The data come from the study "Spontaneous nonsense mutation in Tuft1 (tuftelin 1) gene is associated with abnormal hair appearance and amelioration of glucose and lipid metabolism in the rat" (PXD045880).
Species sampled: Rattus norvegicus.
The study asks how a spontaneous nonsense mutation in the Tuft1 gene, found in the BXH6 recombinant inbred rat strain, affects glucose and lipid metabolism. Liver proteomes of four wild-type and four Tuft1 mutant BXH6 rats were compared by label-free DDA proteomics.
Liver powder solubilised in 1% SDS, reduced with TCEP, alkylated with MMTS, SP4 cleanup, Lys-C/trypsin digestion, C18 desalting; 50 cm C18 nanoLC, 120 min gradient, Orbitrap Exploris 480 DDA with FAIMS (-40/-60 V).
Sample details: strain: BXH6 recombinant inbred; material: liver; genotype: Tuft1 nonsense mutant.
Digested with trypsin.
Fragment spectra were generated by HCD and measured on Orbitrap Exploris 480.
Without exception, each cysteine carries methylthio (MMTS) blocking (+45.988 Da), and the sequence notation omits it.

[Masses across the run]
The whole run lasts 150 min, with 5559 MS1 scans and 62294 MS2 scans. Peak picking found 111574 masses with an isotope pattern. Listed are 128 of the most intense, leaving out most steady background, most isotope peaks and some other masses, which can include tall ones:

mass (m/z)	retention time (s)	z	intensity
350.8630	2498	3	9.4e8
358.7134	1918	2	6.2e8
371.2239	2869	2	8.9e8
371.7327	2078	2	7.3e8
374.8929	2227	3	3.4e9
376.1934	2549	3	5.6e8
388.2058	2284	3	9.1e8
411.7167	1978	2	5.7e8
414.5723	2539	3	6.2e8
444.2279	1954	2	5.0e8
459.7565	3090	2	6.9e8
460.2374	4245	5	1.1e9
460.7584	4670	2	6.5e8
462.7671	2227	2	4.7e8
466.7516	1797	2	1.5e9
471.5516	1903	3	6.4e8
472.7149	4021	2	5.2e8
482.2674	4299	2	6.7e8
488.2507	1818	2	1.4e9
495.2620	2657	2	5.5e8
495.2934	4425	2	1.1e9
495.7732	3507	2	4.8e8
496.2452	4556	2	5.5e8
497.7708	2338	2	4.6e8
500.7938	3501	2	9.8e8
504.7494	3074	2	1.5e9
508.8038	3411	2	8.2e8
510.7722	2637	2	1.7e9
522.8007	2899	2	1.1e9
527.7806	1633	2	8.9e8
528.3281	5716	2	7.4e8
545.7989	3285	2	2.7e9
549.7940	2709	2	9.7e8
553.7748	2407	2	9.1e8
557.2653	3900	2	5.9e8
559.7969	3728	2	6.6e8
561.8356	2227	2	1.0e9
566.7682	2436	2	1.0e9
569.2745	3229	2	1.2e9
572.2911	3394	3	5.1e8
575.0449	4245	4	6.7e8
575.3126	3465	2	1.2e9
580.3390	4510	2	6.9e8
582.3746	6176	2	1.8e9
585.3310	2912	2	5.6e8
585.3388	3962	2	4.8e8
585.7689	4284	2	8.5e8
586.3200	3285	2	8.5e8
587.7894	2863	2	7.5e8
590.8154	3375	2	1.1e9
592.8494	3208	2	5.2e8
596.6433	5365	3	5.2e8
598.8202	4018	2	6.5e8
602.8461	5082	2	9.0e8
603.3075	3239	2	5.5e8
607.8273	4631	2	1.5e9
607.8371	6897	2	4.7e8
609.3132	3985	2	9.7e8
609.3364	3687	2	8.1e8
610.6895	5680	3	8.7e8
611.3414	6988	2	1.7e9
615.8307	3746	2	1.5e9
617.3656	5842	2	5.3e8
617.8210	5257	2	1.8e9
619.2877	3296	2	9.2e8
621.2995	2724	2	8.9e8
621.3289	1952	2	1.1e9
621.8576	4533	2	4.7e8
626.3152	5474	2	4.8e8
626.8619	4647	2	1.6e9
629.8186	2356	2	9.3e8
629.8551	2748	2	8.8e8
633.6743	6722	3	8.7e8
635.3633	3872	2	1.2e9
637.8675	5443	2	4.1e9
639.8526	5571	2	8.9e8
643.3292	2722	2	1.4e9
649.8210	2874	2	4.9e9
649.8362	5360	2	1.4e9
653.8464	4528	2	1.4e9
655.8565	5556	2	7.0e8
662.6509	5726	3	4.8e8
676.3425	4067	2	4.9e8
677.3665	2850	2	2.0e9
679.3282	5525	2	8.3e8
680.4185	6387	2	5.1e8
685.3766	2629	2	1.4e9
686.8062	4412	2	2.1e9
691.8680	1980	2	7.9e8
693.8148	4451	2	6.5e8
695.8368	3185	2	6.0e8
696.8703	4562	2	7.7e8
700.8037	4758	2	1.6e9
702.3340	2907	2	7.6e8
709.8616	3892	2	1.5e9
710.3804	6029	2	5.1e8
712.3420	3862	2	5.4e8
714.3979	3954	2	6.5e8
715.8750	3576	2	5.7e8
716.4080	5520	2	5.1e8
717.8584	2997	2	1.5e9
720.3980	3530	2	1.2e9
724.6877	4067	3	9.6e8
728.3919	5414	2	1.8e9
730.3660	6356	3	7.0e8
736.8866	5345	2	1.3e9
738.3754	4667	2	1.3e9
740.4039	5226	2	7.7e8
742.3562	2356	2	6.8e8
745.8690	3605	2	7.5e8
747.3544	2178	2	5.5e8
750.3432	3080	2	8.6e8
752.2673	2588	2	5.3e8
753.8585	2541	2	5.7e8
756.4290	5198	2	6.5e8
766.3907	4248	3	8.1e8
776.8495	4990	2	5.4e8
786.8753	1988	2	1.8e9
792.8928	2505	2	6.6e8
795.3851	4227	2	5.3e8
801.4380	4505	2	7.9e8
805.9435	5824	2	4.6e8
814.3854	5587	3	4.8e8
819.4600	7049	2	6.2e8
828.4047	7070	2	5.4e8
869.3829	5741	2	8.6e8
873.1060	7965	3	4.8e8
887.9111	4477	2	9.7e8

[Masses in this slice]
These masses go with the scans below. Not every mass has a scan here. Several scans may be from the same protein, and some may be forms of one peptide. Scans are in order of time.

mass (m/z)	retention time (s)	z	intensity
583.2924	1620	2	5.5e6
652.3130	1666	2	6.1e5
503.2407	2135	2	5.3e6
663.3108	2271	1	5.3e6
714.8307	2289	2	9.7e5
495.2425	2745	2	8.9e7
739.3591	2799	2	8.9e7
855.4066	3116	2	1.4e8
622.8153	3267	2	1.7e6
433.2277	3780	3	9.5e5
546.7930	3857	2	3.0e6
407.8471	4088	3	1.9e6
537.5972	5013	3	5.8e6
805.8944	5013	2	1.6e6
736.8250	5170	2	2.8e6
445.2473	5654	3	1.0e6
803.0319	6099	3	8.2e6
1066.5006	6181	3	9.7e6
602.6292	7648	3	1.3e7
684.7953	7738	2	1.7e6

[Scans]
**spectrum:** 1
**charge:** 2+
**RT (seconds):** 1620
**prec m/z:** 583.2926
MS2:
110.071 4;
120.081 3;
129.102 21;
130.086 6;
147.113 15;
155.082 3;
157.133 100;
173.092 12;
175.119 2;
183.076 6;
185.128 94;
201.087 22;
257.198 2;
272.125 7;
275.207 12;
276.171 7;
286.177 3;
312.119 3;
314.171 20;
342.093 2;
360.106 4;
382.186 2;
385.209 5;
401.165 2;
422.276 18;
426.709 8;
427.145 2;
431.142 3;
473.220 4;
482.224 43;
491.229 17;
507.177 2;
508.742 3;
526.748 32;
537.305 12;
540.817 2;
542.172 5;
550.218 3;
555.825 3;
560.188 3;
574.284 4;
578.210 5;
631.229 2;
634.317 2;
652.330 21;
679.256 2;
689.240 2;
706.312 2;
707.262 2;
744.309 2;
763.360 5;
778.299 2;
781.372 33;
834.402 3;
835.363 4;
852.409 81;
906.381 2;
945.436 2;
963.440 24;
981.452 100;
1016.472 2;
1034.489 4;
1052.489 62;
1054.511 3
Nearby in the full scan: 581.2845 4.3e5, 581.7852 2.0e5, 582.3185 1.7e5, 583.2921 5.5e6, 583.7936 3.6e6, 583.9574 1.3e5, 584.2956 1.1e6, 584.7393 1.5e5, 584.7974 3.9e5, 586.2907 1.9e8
Matched peaks: y1 = 147.11, y2 = 275.21, y3 = 422.28, y4 = 537.31, y5 = 652.33, y6 = 781.37, y7 = 852.41, y7 2+ = 426.71, y8 = 981.45, y8 2+ = 491.23, y9 = 1052.49, y9 2+ = 526.75, b2 = 185.13, b3 = 314.17, b4 = 385.21, b7 = 744.31, y1-H2O = 129.10, y1-NH3 = 130.09, y2-H2O = 257.20, y5-H2O = 634.32, y6-H2O = 763.36, y6-H2O 2+ = 382.19, y7-H2O = 834.40, y8-H2O = 963.44, y8-H2O 2+ = 482.22, a2 = 157.13, a3 = 286.18, prec-H2O 2+ = 574.28, int(AE-CO) = 173.09, int(AE-H2O) = 183.08, int(AE) = 201.09, int(AEA) = 272.13, int(FK) = 276.17, int(EDD-H2O) = 342.09, int(EDD) = 360.11, int(AEAE) = 401.17, int(AEDD) = 431.14, F immonium = 120.08
Leading candidate: LAEAEDDFKK (0.99)
Protein: DnaJ homolog subfamily C member 3 (Dnajc3, Q9R0T3)

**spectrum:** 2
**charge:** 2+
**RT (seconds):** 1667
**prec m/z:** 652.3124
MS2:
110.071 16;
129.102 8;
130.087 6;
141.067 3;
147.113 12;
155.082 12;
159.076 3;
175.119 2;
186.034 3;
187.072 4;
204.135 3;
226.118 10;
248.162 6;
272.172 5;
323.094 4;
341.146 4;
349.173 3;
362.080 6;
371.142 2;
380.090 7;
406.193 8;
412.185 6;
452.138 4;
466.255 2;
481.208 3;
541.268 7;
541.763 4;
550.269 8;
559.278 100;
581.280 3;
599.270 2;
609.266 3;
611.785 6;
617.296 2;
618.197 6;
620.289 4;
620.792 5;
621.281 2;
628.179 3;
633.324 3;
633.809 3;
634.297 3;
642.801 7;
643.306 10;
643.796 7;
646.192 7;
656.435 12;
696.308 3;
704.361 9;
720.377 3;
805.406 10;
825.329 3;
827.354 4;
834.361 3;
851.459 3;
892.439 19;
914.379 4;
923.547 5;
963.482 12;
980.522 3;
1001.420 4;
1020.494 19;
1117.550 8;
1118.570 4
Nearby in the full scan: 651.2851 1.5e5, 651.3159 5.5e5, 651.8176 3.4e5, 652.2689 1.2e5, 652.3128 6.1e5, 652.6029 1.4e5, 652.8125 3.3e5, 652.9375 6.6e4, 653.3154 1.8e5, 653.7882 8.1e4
Matched peaks: y1 = 147.11, y3 = 349.17, y4 = 406.19, y6 = 633.32, y7 = 704.36, y8 = 805.41, y9 = 892.44, y10 = 963.48, y11 = 1020.49, y12 = 1117.55, y12 2+ = 559.28, b2 = 187.07, b4 = 341.15, b5 = 412.19, y1-H2O = 129.10, y1-NH3 = 130.09, y12-H2O 2+ = 550.27, b6-H2O = 481.21, a2 = 159.08, prec-H2O 2+ = 643.31, prec-NH3 2+ = 643.80, int(PG) = 155.08, int(PGA) = 226.12
Leading candidate: ADPGASTANIGSDK (0.99)
Protein: Coiled-coil domain-containing protein 43 (Ccdc43, Q5BK07)

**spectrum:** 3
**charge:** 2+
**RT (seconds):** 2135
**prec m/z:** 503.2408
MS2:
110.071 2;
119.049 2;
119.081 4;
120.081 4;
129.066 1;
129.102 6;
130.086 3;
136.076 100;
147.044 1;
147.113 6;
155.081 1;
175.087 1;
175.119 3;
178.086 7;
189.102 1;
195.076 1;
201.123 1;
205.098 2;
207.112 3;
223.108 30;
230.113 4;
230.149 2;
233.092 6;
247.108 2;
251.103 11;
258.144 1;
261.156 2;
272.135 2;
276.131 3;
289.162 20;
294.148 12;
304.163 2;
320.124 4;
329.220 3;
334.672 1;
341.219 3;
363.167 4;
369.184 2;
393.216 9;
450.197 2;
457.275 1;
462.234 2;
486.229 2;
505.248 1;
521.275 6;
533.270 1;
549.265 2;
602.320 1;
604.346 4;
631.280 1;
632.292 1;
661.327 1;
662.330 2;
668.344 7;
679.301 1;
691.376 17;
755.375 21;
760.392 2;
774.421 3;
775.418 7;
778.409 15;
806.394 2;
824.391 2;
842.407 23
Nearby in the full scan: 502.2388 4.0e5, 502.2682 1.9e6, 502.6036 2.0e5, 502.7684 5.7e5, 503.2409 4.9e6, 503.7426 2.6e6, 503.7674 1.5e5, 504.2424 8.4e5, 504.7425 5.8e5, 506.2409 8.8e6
Matched peaks: y1 = 147.11, y2 = 294.15, y3 = 393.22, y4 = 521.28, y5 = 668.34, y5 2+ = 334.67, y6 = 755.38, y7 = 842.41, b2 = 251.10, y1-H2O = 129.10, y1-NH3 = 130.09, y2-CH4SO = 230.15, y3-CH4SO = 329.22, y4-CH4SO = 457.28, y5-CH4SO = 604.35, y6-CH4SO = 691.38, y6-H2O 2+ = 369.18, y7-CH4SO = 778.41, y7-H2O = 824.39, b2-H2O = 233.09, b3-H2O = 320.12, a2 = 223.11, int(SFQ) = 363.17, int(SSFQ) = 450.20, int(SFQV) = 462.23, F immonium = 120.08, Y immonium = 136.08
Leading candidate: YSSFQVM(ox)K (0.99)
Protein: Sulfotransferase 2A6 (Sult2a6, P22789) (or a close relative)

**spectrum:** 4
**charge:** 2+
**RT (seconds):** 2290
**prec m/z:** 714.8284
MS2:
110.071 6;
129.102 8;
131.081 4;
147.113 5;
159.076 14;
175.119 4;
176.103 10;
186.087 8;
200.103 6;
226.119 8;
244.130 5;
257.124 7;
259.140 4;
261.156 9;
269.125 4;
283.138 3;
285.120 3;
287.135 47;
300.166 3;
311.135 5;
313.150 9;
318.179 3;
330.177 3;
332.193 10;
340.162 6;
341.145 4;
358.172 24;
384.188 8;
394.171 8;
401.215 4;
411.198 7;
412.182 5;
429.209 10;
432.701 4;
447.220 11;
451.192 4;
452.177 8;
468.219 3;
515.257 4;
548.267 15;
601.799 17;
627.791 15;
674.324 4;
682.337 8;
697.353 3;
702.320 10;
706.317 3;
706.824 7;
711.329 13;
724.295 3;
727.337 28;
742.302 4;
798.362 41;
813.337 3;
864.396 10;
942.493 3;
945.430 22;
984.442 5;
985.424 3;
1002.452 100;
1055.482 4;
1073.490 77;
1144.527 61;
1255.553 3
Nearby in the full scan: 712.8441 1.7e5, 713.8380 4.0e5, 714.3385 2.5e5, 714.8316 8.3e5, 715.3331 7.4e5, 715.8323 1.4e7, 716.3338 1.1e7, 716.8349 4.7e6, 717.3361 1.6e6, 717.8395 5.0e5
Matched peaks: y1 = 175.12, y3 = 401.22, y4 = 515.26, y6 = 727.34, y7 = 864.40, y7 2+ = 432.70, y10 2+ = 601.80, b4 = 452.18, b6 = 702.32, y2-NH3 = 287.14, y3-NH3 = 384.19, a6 = 674.32, prec-NH3 2+ = 706.32, int(DPQ) = 341.15, H immonium = 110.07
Leading candidate: (pyro)-QDPQLHPDNPER (0.99)
Protein: Large ribosomal subunit protein bL28m (Mrpl28, A6HD89)

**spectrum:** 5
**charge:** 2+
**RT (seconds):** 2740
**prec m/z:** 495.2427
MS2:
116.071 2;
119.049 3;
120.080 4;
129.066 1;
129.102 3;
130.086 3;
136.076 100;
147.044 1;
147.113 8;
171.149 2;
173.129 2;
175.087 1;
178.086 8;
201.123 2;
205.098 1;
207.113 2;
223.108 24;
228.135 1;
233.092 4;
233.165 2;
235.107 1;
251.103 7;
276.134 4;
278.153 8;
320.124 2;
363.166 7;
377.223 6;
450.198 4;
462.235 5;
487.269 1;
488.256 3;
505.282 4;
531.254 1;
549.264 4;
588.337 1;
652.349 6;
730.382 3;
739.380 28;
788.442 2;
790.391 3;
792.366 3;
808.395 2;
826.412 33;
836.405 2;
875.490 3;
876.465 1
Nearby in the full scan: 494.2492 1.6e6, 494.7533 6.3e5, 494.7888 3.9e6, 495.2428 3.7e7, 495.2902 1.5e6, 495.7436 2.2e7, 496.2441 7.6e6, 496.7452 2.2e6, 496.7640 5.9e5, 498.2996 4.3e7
Relative to scan 3, the neutral mass is about 16.00 Da lighter. The peaks in common include that scan's b2 and y1. Moved by the same mass: scan 3's y2 to 278.15, y3 to 377.22, y4 to 505.28, y5 to 652.35, y6 to 739.38.
Matched peaks: y1 = 147.11, y2 = 278.15, y3 = 377.22, y4 = 505.28, y5 = 652.35, y6 = 739.38, y7 = 826.41, b2 = 251.10, y1-H2O = 129.10, y1-NH3 = 130.09, y4-H2O = 487.27, y4-NH3 = 488.26, y7-H2O = 808.40, b2-H2O = 233.09, b3-H2O = 320.12, a2 = 223.11, int(SF-CO) = 207.11, int(QV) = 228.14, int(SF) = 235.11, int(FQ) = 276.13, int(SFQ) = 363.17, int(SSFQ) = 450.20, int(SFQV) = 462.24, F immonium = 120.08, Y immonium = 136.08
Leading candidate: YSSFQVMK (0.99)
Protein: Sulfotransferase 2A6 (Sult2a6, P22789) (or a close relative)

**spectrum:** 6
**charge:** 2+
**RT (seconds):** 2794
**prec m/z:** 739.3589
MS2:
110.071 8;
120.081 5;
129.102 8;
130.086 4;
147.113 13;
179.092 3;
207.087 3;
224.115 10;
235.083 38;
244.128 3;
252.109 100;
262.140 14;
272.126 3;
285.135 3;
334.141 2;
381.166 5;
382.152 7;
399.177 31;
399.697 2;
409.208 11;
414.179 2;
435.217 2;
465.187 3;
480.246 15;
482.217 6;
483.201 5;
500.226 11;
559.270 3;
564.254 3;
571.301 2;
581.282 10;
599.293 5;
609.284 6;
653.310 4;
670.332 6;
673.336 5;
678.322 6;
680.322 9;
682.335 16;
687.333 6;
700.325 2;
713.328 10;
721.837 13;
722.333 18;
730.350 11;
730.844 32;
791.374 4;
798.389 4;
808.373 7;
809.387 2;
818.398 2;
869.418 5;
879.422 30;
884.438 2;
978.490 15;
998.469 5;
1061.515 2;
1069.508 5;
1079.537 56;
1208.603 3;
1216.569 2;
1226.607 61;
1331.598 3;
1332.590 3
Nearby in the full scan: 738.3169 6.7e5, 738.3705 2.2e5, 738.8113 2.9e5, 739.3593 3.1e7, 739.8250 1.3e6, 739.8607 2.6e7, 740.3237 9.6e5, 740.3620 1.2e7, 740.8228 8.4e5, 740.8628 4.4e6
Matched peaks: y1 = 147.11, y2 = 262.14, y3 = 409.21, y4 = 480.25, y5 = 609.28, y6 = 680.32, y8 = 879.42, y9 = 978.49, y10 = 1079.54, y11 = 1226.61, y12 2+ = 682.34, b2 = 252.11, b3 = 399.18, b4 = 500.23, b5 = 599.29, b6 = 670.33, b7 = 798.39, b7 2+ = 399.70, b8 = 869.42, b8 2+ = 435.22, b9 = 998.47, b10 = 1069.51, b11 = 1216.57, b12 = 1331.60, y1-H2O = 129.10, y1-NH3 = 130.09, y2-H2O = 244.13, y11-H2O = 1208.60, y12-H2O 2+ = 673.34, b2-NH3 = 235.08, b3-H2O = 381.17, b3-NH3 = 382.15, b4-H2O = 482.22, b4-NH3 = 483.20, b5-H2O = 581.28, b6-NH3 = 653.31, a2 = 224.12, a5 = 571.30, prec-H2O 2+ = 730.35, prec-NH3 2+ = 730.84, int(AEA) = 272.13, int(HF) = 285.14, int(AFD) = 334.14, H immonium = 110.07, F immonium = 120.08, b12 13C = 1332.59
Leading candidate: NHFTVAQAEAFDK (0.99)
Protein: Sulfotransferase 2A6 (Sult2a6, P22789) (or a close relative)

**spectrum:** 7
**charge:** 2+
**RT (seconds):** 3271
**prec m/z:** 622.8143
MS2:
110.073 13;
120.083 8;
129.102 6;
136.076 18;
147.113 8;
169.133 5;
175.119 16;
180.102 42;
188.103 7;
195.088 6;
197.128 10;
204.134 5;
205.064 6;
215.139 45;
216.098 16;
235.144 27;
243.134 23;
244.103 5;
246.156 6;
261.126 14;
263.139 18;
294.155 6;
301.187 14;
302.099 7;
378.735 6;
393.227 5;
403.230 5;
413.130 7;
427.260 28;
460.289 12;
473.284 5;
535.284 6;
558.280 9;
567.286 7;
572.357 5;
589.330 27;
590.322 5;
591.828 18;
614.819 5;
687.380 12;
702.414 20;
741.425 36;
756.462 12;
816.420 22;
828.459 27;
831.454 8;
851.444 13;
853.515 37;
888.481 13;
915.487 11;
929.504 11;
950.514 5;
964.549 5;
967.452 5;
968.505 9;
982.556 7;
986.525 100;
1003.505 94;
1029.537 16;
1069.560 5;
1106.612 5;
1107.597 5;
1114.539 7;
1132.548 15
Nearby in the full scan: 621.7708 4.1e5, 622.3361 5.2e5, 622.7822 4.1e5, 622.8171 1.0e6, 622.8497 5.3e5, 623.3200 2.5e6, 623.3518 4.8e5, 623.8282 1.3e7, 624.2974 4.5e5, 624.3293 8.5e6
Matched peaks: y1 = 175.12, y2 = 246.16, y4 = 473.28, y5 = 572.36, y6 = 687.38, y7 = 816.42, y8 = 915.49, y9 = 1029.54, b2 = 216.10, a2 = 188.10
Leading candidate: NTNVEDVLNAR (0.90)
Protein: Coiled-coil domain-containing protein 43 (Ccdc43, Q5BK07)

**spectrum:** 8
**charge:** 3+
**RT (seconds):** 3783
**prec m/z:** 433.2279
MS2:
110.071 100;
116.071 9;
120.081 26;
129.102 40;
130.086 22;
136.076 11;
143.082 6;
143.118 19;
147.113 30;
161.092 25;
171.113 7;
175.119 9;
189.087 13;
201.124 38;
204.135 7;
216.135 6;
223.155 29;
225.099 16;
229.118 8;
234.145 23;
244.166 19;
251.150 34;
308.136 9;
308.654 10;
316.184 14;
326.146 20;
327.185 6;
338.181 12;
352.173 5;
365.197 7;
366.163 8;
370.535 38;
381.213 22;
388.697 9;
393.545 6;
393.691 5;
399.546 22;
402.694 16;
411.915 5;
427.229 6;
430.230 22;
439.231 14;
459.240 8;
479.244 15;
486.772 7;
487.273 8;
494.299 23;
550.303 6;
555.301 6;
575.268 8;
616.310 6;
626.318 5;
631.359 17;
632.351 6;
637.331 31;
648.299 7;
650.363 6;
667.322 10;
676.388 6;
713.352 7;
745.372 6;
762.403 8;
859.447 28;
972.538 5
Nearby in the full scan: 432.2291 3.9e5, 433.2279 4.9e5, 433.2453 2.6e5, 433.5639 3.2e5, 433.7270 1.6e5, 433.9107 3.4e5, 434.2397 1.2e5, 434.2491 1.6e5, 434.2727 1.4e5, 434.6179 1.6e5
Matched peaks: y1 = 147.11, y2 = 234.15, y3 = 381.21, y4 = 494.30, y5 = 631.36, y5 2+ = 316.18, y6 = 762.40, y7 = 859.45, y7 2+ = 430.23, y8 = 972.54, y8 2+ = 486.77, y9 2+ = 555.30, y9 3+ = 370.54, y10 3+ = 399.55, b2 = 189.09, b3 = 326.15, b4 = 439.23, b6 = 667.32, b7 2+ = 402.69, b8 2+ = 459.24, y1-H2O = 129.10, y1-NH3 = 130.09, y2-H2O = 216.14, y6-NH3 = 745.37, b3-H2O = 308.14, b7-H2O 2+ = 393.69, a2 = 161.09, prec-H2O 3+ = 427.23, int(HL-CO) = 223.16, int(SH) = 225.10, int(HL) = 251.15, int(SHL) = 338.18, int(PMH) = 366.16, int(HLPM) = 479.24, int(PMHLF) = 626.32, H immonium = 110.07, F immonium = 120.08
Leading candidate: TSHLPMHLFSK (0.99)
Protein: Sulfotransferase 2A6 (Sult2a6, P22789) (or a close relative)

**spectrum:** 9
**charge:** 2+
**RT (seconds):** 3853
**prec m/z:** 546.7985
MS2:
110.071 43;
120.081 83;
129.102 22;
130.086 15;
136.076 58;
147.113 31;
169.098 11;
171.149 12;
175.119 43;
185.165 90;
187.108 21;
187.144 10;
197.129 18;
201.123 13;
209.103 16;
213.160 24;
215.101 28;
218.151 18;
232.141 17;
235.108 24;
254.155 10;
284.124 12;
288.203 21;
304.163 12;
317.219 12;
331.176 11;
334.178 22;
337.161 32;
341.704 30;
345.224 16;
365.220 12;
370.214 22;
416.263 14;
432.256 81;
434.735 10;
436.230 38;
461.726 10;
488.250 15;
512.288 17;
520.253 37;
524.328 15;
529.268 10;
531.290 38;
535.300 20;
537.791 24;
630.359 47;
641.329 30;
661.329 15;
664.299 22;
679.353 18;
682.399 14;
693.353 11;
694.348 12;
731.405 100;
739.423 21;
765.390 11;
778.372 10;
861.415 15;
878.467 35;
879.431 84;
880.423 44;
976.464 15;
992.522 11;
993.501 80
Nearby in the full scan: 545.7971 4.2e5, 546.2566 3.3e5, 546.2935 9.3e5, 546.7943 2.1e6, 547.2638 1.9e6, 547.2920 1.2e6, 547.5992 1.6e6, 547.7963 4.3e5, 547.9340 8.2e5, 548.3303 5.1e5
Matched peaks: y1 = 175.12, y2 = 232.14, y3 = 345.22, y4 = 432.26, y6 = 682.40, y6 2+ = 341.70, y7 = 739.42, y7 2+ = 370.21, y8 2+ = 434.74, b6 = 661.33, a2 = 197.13, prec-H2O 2+ = 537.79, H immonium = 110.07
Leading candidate: (pyro)-QLEGHLSLGR (0.90)
Protein: Peroxisomal biogenesis factor 11 beta (Pex11b, Q4KM24)

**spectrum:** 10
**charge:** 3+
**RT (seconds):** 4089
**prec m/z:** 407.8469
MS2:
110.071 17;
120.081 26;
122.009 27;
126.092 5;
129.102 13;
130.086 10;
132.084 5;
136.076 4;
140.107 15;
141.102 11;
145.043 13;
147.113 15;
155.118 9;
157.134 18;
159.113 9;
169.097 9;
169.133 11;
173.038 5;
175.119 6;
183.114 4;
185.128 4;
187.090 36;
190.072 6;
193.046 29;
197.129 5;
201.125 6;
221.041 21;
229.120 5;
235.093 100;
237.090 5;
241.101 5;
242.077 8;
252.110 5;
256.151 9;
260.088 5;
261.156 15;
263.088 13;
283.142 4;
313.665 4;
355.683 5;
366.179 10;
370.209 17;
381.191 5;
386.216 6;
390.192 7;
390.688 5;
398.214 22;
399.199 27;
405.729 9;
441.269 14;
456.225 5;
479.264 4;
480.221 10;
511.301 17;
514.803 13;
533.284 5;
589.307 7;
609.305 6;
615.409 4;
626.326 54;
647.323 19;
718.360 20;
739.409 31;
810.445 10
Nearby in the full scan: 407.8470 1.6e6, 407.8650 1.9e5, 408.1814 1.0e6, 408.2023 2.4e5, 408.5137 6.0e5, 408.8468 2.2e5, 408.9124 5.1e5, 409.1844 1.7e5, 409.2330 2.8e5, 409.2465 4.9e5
Matched peaks: y1 = 147.11, y2 = 261.16, y3 = 398.21, y4 = 511.30, y4 2+ = 256.15, y5 = 626.33, y5 2+ = 313.67, y6 = 739.41, y6 2+ = 370.21, y7 = 810.45, y7 2+ = 405.73, y8 2+ = 480.22, b2 = 263.09, y1-H2O = 129.10, y1-NH3 = 130.09, y3-NH3 = 381.19, y5-NH3 = 609.31, a1 = 122.01, a2 = 235.09, int(AI-CO) = 157.13, int(AI) = 185.13, int(CA-CO) = 193.05, int(ID-CO) = 201.13, int(CA) = 221.04, int(ID) = 229.12, int(HN) = 252.11, int(DIH) = 366.18, int(IDIH) = 479.26, H immonium = 110.07
Leading candidate: CLCAIDIHNK (0.99)
Protein: Similar to HSPC288 (Predicted), isoform CRA_b (Erg28, A6JE40)

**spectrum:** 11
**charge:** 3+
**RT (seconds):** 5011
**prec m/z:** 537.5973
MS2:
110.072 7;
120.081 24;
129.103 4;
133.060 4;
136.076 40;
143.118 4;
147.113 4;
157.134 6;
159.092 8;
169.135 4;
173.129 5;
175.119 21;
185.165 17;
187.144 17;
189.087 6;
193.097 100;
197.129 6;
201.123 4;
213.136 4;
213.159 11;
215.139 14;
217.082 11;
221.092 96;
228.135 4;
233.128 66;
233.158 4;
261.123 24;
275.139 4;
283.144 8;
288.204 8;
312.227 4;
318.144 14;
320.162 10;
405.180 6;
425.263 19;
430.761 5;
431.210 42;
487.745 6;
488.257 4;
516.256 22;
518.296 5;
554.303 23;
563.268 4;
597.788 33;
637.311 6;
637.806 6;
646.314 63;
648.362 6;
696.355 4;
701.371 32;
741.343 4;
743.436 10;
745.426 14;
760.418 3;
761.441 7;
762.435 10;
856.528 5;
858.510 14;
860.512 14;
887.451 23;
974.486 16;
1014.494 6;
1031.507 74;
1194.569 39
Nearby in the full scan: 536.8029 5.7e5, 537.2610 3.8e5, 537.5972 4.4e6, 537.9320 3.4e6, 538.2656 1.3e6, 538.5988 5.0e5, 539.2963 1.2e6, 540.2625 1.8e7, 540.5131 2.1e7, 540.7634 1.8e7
Matched peaks: y1 = 175.12, y2 = 288.20, y3 = 425.26, y3 2+ = 213.14, y4 = 554.30, y5 = 701.37, y6 = 887.45, y7 = 974.49, y7 2+ = 487.75, y8 = 1031.51, y8 2+ = 516.26, y9 = 1194.57, y9 2+ = 597.79, y10 2+ = 646.31, y10 3+ = 431.21, b2 = 221.09, b3 = 320.16, y10-H2O 2+ = 637.31, y10-NH3 2+ = 637.81, a2 = 193.10, int(VP-CO) = 169.14, int(VP) = 197.13, int(PY-CO) = 233.13, int(PY) = 261.12, int(PYG) = 318.14, int(PYGS) = 405.18, H immonium = 110.07, F immonium = 120.08, Y immonium = 136.08, W immonium = 159.09
Leading candidate: GYVPYGSWFEHIR (0.99)
Protein: Sulfotransferase 2A6 (Sult2a6, P22789)

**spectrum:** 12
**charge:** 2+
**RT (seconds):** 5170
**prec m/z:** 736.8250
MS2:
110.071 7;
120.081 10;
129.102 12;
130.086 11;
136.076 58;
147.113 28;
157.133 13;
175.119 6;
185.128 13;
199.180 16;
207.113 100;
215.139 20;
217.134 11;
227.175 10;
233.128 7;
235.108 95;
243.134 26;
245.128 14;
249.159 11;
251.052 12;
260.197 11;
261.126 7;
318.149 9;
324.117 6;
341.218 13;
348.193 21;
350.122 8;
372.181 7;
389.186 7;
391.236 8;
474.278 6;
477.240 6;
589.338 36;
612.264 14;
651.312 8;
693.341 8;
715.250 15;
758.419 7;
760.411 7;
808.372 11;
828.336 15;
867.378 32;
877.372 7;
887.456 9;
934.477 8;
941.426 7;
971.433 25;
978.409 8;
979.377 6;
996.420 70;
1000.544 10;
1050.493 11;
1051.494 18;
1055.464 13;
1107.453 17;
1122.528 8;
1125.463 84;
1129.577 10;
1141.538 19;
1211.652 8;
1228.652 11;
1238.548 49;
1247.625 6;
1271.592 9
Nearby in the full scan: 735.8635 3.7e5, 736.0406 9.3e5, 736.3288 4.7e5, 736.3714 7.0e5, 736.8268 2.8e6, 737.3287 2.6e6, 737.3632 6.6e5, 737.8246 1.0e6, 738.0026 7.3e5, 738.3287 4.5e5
Matched peaks: y1 = 147.11, y2 = 260.20, y3 = 391.24, y5 = 589.34, y7 = 867.38, y8 = 996.42, y9 = 1125.46, y10 = 1238.55, b2 = 235.11, b3 = 348.19, y1-H2O = 129.10, y1-NH3 = 130.09, y4-H2O = 474.28, y8-H2O = 978.41, y9-H2O = 1107.45, a2 = 207.11, int(LE-CO) = 215.14, int(LE) = 243.13, Y immonium = 136.08
Leading candidate: AYLEEECPTMLK (0.99)
Protein: Zinc-alpha-2-glycoprotein (Azgp1, Q63678)

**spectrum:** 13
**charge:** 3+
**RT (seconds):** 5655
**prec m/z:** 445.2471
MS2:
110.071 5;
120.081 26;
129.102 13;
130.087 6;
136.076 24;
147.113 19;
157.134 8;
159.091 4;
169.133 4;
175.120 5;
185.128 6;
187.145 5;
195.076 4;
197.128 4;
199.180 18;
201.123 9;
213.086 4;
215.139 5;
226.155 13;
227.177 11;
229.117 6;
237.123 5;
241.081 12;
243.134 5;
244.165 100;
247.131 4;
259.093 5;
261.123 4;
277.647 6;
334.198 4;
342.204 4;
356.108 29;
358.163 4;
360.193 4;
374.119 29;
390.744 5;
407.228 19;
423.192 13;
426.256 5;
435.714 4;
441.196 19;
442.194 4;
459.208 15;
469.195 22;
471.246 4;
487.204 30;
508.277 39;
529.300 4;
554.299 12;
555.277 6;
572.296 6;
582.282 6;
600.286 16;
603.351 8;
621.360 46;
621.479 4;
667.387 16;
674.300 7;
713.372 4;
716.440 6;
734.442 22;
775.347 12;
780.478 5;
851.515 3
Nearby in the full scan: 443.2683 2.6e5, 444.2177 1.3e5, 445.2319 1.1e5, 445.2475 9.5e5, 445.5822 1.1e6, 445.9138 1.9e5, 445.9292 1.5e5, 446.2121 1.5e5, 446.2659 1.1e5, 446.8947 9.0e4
Matched peaks: y1 = 147.11, y2 = 244.17, y3 = 407.23, y4 = 508.28, y5 = 621.36, y6 = 734.44, b2 = 259.09, b3 = 374.12, b4 = 487.20, b5 = 600.29, b6 = 713.37, y1-H2O = 129.10, y1-NH3 = 130.09, y2-H2O = 226.16, y5-H2O = 603.35, y6-H2O = 716.44, b2-H2O = 241.08, b3-H2O = 356.11, b4-H2O = 469.20, b5-H2O = 582.28, a4 = 459.21, a5 = 572.30, int(LT-CO) = 187.15, int(LT-H2O) = 197.13, int(LI-CO) = 199.18, int(DL-CO) = 201.12, int(LT) = 215.14, int(LI) = 227.18, int(DL) = 229.12, int(YP) = 261.12, int(DLI) = 342.20, int(EDL) = 358.16, int(EDLI) = 471.25, Y immonium = 136.08
Leading candidate: EEDLILLTYPK (0.70); or EEDLIILTYPK (0.25)
Leucine and isoleucine cannot be told apart here.
Protein: Sulfotransferase 2A6 (Sult2a6, P22789)

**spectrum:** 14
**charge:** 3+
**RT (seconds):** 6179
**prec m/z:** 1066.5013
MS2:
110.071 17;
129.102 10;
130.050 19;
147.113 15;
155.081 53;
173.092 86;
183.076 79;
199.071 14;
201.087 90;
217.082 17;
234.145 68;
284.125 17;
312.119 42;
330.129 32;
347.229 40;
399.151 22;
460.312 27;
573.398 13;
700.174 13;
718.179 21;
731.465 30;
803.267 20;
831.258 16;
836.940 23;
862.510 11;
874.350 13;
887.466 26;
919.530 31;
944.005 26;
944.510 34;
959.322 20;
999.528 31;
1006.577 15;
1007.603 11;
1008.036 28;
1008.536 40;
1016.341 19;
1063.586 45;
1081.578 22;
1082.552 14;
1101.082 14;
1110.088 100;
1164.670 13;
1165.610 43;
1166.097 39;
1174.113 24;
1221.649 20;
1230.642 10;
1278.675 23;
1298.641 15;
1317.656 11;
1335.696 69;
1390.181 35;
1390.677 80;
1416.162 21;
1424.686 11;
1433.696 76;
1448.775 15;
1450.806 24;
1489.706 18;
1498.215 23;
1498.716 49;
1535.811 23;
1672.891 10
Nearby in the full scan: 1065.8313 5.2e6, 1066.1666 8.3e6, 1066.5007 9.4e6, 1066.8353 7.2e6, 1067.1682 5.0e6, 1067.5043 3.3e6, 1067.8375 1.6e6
Matched peaks: y1 = 147.11, y14 = 1450.81, y25 2+ = 1416.16, b2 = 155.08, b15 2+ = 874.35, y1-H2O = 129.10, H immonium = 110.07
Leading candidate: GPIVTNEYHCLGCMHPISVDSPELGPVLK (0.60); or another sequence or form (0.40)
Protein: Kininogen-1 (Kng1, P08934), if the peptide is right

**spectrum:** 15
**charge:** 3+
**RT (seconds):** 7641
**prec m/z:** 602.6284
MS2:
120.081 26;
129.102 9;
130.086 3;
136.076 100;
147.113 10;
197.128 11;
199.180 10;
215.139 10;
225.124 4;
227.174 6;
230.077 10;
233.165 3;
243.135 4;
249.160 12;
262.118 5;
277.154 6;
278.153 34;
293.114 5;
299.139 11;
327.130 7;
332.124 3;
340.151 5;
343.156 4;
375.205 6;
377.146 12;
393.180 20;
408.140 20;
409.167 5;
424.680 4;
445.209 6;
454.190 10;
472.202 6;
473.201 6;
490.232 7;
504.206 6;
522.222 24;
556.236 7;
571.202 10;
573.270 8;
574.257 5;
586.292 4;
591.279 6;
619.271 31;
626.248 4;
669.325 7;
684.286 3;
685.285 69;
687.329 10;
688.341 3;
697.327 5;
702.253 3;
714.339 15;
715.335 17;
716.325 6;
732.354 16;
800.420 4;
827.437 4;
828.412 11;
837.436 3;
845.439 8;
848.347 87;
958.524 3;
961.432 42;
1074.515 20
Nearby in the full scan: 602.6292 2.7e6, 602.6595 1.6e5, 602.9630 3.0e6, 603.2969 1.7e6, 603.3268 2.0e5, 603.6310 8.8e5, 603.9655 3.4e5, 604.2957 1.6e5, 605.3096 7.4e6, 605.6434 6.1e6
Matched peaks: y1 = 147.11, y2 = 278.15, y3 = 393.18, y4 = 522.22, y5 = 685.29, y6 = 848.35, y6 2+ = 424.68, y7 = 961.43, y8 = 1074.52, b2 = 243.14, b4 = 472.20, b5 = 619.27, b6 = 732.35, b7 = 845.44, b8 = 958.52, y1-H2O = 129.10, y1-NH3 = 130.09, y4-H2O = 504.21, b2-H2O = 225.12, b3-H2O = 340.15, b4-H2O = 454.19, b6-H2O = 714.34, b6-NH3 = 715.34, b7-NH3 = 828.41, a2 = 215.14, a5 = 591.28, int(LL-CO) = 199.18, int(LL) = 227.17, int(DN) = 230.08, int(LY-CO) = 249.16, int(NF) = 262.12, int(LY) = 277.15, int(YE) = 293.11, int(DNF) = 377.15, int(YED) = 408.14, int(LDNF) = 490.23, int(YYED) = 571.20, F immonium = 120.08, Y immonium = 136.08
Leading candidate: ELDNFLLLYYEDMK (0.99)
Protein: Sulfotransferase 2A6 (Sult2a6, P22789)

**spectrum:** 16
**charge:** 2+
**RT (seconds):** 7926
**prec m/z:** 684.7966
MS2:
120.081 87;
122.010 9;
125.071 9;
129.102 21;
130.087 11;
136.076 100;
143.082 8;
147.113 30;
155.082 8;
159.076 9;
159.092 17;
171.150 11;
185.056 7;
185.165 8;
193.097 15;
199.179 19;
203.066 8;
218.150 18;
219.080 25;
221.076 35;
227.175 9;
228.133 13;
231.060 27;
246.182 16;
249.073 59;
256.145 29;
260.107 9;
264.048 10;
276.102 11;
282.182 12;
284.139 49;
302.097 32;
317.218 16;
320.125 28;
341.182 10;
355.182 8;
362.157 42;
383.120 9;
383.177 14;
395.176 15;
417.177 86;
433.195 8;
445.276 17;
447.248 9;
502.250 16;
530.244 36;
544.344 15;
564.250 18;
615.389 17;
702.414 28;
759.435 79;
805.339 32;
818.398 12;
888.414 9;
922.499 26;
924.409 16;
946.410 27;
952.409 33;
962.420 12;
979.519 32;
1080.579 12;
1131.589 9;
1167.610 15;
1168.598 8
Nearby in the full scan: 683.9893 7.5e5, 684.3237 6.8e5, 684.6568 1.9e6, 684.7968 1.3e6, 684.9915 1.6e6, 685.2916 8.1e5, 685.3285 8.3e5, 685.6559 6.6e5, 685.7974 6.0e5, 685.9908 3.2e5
Matched peaks: y2 = 320.13, y3 = 417.18, y4 = 564.25, y8 = 946.41, b2 = 219.08, b3 = 276.10, b8 = 805.34, b9 = 952.41, b2-CH4SO = 155.08, b9-CH4SO = 888.41, a9 = 924.41, int(PPGM) = 383.18, int(PPGMF) = 530.24, F immonium = 120.08, W immonium = 159.09
Leading candidate: M(ox)AGFPPGMFPWD (0.80); or MAGFPPGM(ox)FPWD (0.15)
These differ only in where the modification sits.
Protein: Sulfotransferase 2A6 (Sult2a6, P22789)
Another precursor seems to contribute: VCLIGCGFSTGYGSAVQVAK (3+, m/z 684.65): y1 = 147.11, y2 = 218.15, b2 = 249.07, y3 = 317.22, b3 = 362.16, y4 = 445.28, y5 = 544.34, y7 = 702.41, y8 = 759.44, y9 = 922.50, y10 = 979.52, y12 = 1167.61

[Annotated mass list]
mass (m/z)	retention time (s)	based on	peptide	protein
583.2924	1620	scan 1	LAEAEDDFKK	Dnajc3
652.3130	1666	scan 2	ADPGASTANIGSDK	Ccdc43
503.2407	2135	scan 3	YSSFQVM(ox)K	Sult2a6 (or a close relative)
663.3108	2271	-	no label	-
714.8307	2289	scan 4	(pyro)-QDPQLHPDNPER	Mrpl28
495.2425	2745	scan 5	YSSFQVMK	Sult2a6 (or a close relative)
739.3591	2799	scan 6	NHFTVAQAEAFDK	Sult2a6 (or a close relative)
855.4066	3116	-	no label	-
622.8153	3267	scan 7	NTNVEDVLNAR	Ccdc43
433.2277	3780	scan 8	TSHLPMHLFSK	Sult2a6 (or a close relative)
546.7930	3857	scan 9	(pyro)-QLEGHLSLGR	Pex11b
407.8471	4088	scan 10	CLCAIDIHNK	Erg28
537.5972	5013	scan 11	GYVPYGSWFEHIR	Sult2a6
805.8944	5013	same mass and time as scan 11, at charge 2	GYVPYGSWFEHIR	Sult2a6
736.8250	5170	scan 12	AYLEEECPTMLK	Azgp1
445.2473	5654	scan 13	EEDLILLTYPK (I or L uncertain)	Sult2a6
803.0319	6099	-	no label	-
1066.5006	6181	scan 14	GPIVTNEYHCLGCMHPISVDSPELGPVLK (uncertain)	Kng1, if the peptide is right
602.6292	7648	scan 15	ELDNFLLLYYEDMK	Sult2a6
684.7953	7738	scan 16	M(ox)AGFPPGMFPWD (site uncertain)	Sult2a6

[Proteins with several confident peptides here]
- Scans 2 and 7: 2 peptides of Coiled-coil domain-containing protein 43 (Ccdc43, Q5BK07). These scans cover residues 147-160 and 165-175 of its 222 residues.
- Scans 3, 5, 6, 8, 11, 13, 15 and 16: 7 peptides of Sulfotransferase 2A6 (Sult2a6, P22789). These scans cover residues 33-43, 96-106, 155-167, 174-187, 216-223, 255-267 and 273-284 of its 284 residues. 3 of the peptides could also come from a close relative.